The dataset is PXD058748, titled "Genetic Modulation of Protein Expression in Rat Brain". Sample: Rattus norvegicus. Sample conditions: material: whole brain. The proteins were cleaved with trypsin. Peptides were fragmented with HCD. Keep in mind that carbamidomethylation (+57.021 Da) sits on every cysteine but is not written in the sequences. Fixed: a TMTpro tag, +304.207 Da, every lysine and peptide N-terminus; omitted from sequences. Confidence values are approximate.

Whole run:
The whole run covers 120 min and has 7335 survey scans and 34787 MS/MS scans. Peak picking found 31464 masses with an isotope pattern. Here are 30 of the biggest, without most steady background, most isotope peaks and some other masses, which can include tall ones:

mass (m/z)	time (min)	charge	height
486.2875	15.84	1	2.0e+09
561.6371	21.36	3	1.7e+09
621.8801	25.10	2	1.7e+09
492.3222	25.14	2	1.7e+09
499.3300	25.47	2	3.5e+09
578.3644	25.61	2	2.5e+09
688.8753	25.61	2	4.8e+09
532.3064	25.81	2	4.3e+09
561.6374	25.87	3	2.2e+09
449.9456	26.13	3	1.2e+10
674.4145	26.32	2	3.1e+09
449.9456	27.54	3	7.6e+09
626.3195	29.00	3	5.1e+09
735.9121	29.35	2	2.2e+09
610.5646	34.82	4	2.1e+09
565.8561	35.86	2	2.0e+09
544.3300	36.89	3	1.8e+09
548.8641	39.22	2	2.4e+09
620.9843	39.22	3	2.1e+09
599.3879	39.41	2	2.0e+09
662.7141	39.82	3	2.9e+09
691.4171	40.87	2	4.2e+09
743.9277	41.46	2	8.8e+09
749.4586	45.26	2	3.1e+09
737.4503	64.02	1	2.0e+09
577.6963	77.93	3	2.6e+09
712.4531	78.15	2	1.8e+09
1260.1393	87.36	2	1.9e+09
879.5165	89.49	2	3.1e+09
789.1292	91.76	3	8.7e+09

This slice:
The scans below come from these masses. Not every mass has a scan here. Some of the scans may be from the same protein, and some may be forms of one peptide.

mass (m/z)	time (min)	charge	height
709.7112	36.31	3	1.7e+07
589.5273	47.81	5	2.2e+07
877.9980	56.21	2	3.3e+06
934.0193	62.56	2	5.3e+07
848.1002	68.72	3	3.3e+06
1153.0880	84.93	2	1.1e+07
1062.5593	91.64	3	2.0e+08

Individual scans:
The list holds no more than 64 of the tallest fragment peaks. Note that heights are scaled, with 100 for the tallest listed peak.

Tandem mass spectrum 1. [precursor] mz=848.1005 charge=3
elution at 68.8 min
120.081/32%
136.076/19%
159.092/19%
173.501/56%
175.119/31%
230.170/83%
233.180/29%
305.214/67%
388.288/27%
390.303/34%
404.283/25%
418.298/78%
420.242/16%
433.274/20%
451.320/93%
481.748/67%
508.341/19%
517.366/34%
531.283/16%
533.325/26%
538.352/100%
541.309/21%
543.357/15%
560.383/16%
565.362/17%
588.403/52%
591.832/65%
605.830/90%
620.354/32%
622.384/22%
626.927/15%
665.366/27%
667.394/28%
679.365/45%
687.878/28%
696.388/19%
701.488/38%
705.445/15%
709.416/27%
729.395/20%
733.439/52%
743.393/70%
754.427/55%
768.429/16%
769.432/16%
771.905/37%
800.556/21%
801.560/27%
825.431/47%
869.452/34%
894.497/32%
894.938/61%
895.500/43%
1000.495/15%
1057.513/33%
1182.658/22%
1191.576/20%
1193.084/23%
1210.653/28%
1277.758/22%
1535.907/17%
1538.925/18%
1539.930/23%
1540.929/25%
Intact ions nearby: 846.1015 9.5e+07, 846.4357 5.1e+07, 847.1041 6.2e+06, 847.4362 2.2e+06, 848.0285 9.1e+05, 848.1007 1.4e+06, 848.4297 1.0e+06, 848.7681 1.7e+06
Suggested sequence: VRPYFNEFQGMDSESK
P(correct): 99%
From: Roundabout guidance receptor 2 (Robo2, A0ABK0LCL0)
Annotated peaks: 120.081: imm. F; 136.076: imm. Y; 305.214: cleaved tag; 404.283: b1; 451.320: y1; 538.352: y2; 541.309: b6²⁺; 543.357: b2-NH3; 560.383: b2; 605.830: b7²⁺; 667.394: y3; 679.365: b8²⁺; 743.393: b9²⁺; 754.427: y4; 771.905: b10²⁺; 869.452: y5; 894.938: b12²⁺; 1000.495: y6; 1057.513: y7; 1182.658: a7; 1210.653: b7

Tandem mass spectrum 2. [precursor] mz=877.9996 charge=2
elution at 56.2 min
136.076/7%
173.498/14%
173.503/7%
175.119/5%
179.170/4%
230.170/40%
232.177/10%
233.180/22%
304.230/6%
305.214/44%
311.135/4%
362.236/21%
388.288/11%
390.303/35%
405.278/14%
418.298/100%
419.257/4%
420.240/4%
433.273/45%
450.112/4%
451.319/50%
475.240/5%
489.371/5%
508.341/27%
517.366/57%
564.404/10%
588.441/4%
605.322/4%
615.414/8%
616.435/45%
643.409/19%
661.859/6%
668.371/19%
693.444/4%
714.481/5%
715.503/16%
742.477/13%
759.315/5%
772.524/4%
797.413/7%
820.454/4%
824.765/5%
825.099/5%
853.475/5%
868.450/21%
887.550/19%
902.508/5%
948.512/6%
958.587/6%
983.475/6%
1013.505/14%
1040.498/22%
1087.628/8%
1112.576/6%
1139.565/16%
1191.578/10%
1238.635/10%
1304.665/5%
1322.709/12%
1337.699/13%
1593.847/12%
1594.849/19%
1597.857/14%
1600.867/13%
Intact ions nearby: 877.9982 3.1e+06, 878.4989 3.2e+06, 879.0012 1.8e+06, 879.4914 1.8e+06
Suggested sequence: IVVVGDAECGK
P(correct): 99%
From: Rho family GTPase 2 (Rnd2, Q5HZE6)
Annotated peaks: 305.214: cleaved tag; 390.303: a1; 418.298: b1; 451.319: y1; 489.371: a2; 508.341: y2; 517.366: b2; 588.441: a3; 616.435: b3; 668.371: y3; 715.503: b4; 772.524: b5; 797.413: y4; 868.450: y5; 887.550: b6; 958.587: b7; 983.475: y6; 1040.498: y7; 1087.628: b8; 1139.565: y8; 1238.635: y9; 1337.699: y10

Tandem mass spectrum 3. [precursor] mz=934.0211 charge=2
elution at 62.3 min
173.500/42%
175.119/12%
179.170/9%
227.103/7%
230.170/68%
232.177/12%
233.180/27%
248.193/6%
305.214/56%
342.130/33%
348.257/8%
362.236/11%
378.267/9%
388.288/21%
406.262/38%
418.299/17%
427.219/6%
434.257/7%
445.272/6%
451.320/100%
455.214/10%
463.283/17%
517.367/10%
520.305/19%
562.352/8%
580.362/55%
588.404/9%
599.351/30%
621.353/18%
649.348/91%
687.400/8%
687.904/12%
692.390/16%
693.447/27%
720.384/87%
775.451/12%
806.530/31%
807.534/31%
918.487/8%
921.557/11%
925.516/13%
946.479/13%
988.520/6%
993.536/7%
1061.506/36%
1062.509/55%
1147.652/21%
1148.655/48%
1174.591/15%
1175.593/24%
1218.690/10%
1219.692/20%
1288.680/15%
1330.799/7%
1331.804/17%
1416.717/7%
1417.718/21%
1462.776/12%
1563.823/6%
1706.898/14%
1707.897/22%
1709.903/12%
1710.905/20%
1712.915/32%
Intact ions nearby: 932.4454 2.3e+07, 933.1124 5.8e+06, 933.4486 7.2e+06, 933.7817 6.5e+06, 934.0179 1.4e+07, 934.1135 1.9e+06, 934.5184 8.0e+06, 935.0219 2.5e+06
Suggested sequence: TGGEAPEDLLEK
P(correct): 99%
From: Thimet oligopeptidase (Thop1, P24155)
Annotated peaks: 227.103: int. PE; 305.214: cleaved tag; 342.130: int. PED; 378.267: a1; 406.262: b1; 445.272: b2-H2O; 451.320: y1; 455.214: int. PEDL; 463.283: b2; 520.305: b3; 562.352: y2-H2O; 580.362: y2; 621.353: a4; 649.348: b4; 692.390: a5; 693.447: y3; 720.384: b5; 806.530: y4; 807.534: y4 M+1; 918.487: a7; 921.557: y5; 946.479: b7; 1061.506: b8; 1147.652: y7; 1174.591: b9; 1218.690: y8; 1416.717: b11

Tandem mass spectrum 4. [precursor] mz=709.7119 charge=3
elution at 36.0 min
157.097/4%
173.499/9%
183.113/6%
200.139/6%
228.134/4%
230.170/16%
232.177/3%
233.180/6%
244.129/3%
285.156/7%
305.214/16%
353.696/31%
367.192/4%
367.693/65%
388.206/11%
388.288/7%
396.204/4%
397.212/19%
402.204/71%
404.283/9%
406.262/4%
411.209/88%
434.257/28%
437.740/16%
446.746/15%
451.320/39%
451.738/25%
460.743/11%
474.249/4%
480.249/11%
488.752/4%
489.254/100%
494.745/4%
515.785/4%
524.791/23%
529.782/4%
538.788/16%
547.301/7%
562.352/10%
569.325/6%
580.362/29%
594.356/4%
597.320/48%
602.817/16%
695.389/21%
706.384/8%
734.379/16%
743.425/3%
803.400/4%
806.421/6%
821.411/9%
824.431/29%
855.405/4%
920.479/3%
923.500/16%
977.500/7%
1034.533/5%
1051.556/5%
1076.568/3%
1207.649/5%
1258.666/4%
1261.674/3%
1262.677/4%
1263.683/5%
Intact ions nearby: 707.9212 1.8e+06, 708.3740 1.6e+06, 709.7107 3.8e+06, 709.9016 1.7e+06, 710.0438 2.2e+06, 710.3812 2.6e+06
Suggested sequence: EYHSVGVQVEDEK
P(correct): 99%
From: Disks large-associated protein 2 (Dlgap2, P97837)
Annotated peaks: 157.097: int. VG; 200.139: int. VQ-CO; 228.134: int. VQ; 244.129: int. SVG; 285.156: int. GVQ; 305.214: cleaved tag; 367.693: b3²⁺; 402.204: b4-H2O²⁺; 406.262: a1; 411.209: b4²⁺; 434.257: b1; 451.320: y1; 451.738: b5-H2O²⁺; 460.743: b5²⁺; 480.249: b6-H2O²⁺; 489.254: b6²⁺; 529.782: b7-H2O²⁺; 538.788: b7²⁺; 562.352: y2-H2O; 569.325: a2; 580.362: y2; 597.320: b2; 602.817: b8²⁺; 695.389: y3; 706.384: a3; 734.379: b3; 803.400: b4-H2O; 806.421: y4-H2O; 821.411: b4; 824.431: y4; 920.479: b5; 923.500: y5; 977.500: b6; 1034.533: y6-NH3; 1051.556: y6; 1076.568: b7; 1207.649: y8

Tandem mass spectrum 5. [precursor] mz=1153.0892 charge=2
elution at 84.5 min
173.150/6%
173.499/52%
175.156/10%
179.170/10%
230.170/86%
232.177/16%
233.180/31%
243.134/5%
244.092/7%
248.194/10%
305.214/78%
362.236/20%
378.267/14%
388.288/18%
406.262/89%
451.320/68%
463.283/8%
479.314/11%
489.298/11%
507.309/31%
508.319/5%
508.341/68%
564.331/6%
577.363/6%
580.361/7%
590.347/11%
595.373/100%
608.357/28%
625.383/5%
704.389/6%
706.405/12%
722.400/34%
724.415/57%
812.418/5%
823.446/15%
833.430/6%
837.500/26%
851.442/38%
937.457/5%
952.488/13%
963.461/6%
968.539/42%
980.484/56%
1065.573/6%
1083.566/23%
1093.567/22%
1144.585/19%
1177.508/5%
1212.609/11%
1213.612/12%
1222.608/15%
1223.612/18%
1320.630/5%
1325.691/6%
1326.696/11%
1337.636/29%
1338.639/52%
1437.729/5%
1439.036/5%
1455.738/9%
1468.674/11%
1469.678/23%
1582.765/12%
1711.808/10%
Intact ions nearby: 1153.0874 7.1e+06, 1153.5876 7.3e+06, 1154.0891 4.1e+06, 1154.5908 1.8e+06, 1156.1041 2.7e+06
Suggested sequence: TTTNEELEDMLESGK
P(correct): 99%
From: Syntaxin-1B (Stx1b, P61265)
Annotated peaks: 243.134: int. EL; 244.092: int. NE; 305.214: cleaved tag; 378.267: a1; 406.262: b1; 451.320: y1; 479.314: a2; 489.298: b2-H2O; 507.309: b2; 508.341: y2; 577.363: y3-H2O; 580.361: a3; 590.347: b3-H2O; 595.373: y3; 608.357: b3; 704.389: b4-H2O; 706.405: y4-H2O; 722.400: b4; 724.415: y4; 823.446: a5; 833.430: b5-H2O; 837.500: y5; 851.442: b5; 952.488: a6; 963.461: b6-NH3; 968.539: y6; 980.484: b6; 1065.573: a7; 1083.566: y7; 1093.567: b7; 1144.585: parent-NH3²⁺; 1212.609: y8; 1213.612: y8 M+1; 1222.608: b8; 1223.612: b8 M+1; 1325.691: y9; 1337.636: b9; 1468.674: b10

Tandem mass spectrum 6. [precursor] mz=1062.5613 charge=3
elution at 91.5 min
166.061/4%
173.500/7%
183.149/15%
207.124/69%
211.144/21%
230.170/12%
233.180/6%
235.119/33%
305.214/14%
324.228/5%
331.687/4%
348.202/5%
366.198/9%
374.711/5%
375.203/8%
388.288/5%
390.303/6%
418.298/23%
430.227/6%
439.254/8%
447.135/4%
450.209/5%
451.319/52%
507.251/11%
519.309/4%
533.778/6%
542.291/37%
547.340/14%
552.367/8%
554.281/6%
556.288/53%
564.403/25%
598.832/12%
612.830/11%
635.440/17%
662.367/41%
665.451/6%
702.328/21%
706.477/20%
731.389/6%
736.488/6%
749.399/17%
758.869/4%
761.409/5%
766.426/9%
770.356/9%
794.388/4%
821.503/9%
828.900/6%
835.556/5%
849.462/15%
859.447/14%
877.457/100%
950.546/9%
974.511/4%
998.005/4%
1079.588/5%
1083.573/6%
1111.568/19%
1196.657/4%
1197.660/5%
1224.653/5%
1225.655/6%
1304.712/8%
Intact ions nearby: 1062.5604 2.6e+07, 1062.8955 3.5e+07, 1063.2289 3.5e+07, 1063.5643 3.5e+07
Suggested sequence: IEDSQPHIPLIDDTDLEEDAALK
P(correct): 99%
From: Plasma membrane calcium-transporting ATPase 2 (Atp2b2, P11506)
Annotated peaks: 183.149: int. IP-CO; 207.124: int. PH-CO; 211.144: int. IP; 235.119: int. PH; 305.214: cleaved tag; 324.228: int. IPL; 348.202: int. PHI; 390.303: a1; 418.298: b1; 439.254: int. PLID; 447.135: int. DDTD; 450.209: int. SQPH; 451.319: y1; 547.340: b2; 554.281: int. PLIDD; 556.288: b7²⁺; 564.403: y2; 612.830: b8²⁺; 635.440: y3; 662.367: b3; 706.477: y4; 731.389: b4-H2O; 749.399: b4; 821.503: y5; 849.462: a5; 859.447: b5-H2O; 877.457: b5; 950.546: y6; 974.511: b6; 1079.588: y7; 1083.573: a7; 1111.568: b7; 1196.657: a8; 1197.660: a8 M+1; 1224.653: b8; 1225.655: b8 M+1

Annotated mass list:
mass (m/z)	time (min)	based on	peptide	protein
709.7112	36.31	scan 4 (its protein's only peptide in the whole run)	EYHSVGVQVEDEK	Dlgap2 (rests on one peptide)
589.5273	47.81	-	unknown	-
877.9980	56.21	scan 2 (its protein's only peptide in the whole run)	IVVVGDAECGK	Rnd2 (rests on one peptide)
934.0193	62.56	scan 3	TGGEAPEDLLEK	Thop1
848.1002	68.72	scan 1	VRPYFNEFQGMDSESK	Robo2
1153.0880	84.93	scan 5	TTTNEELEDMLESGK	Stx1b
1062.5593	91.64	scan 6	IEDSQPHIPLIDDTDLEEDAALK	Atp2b2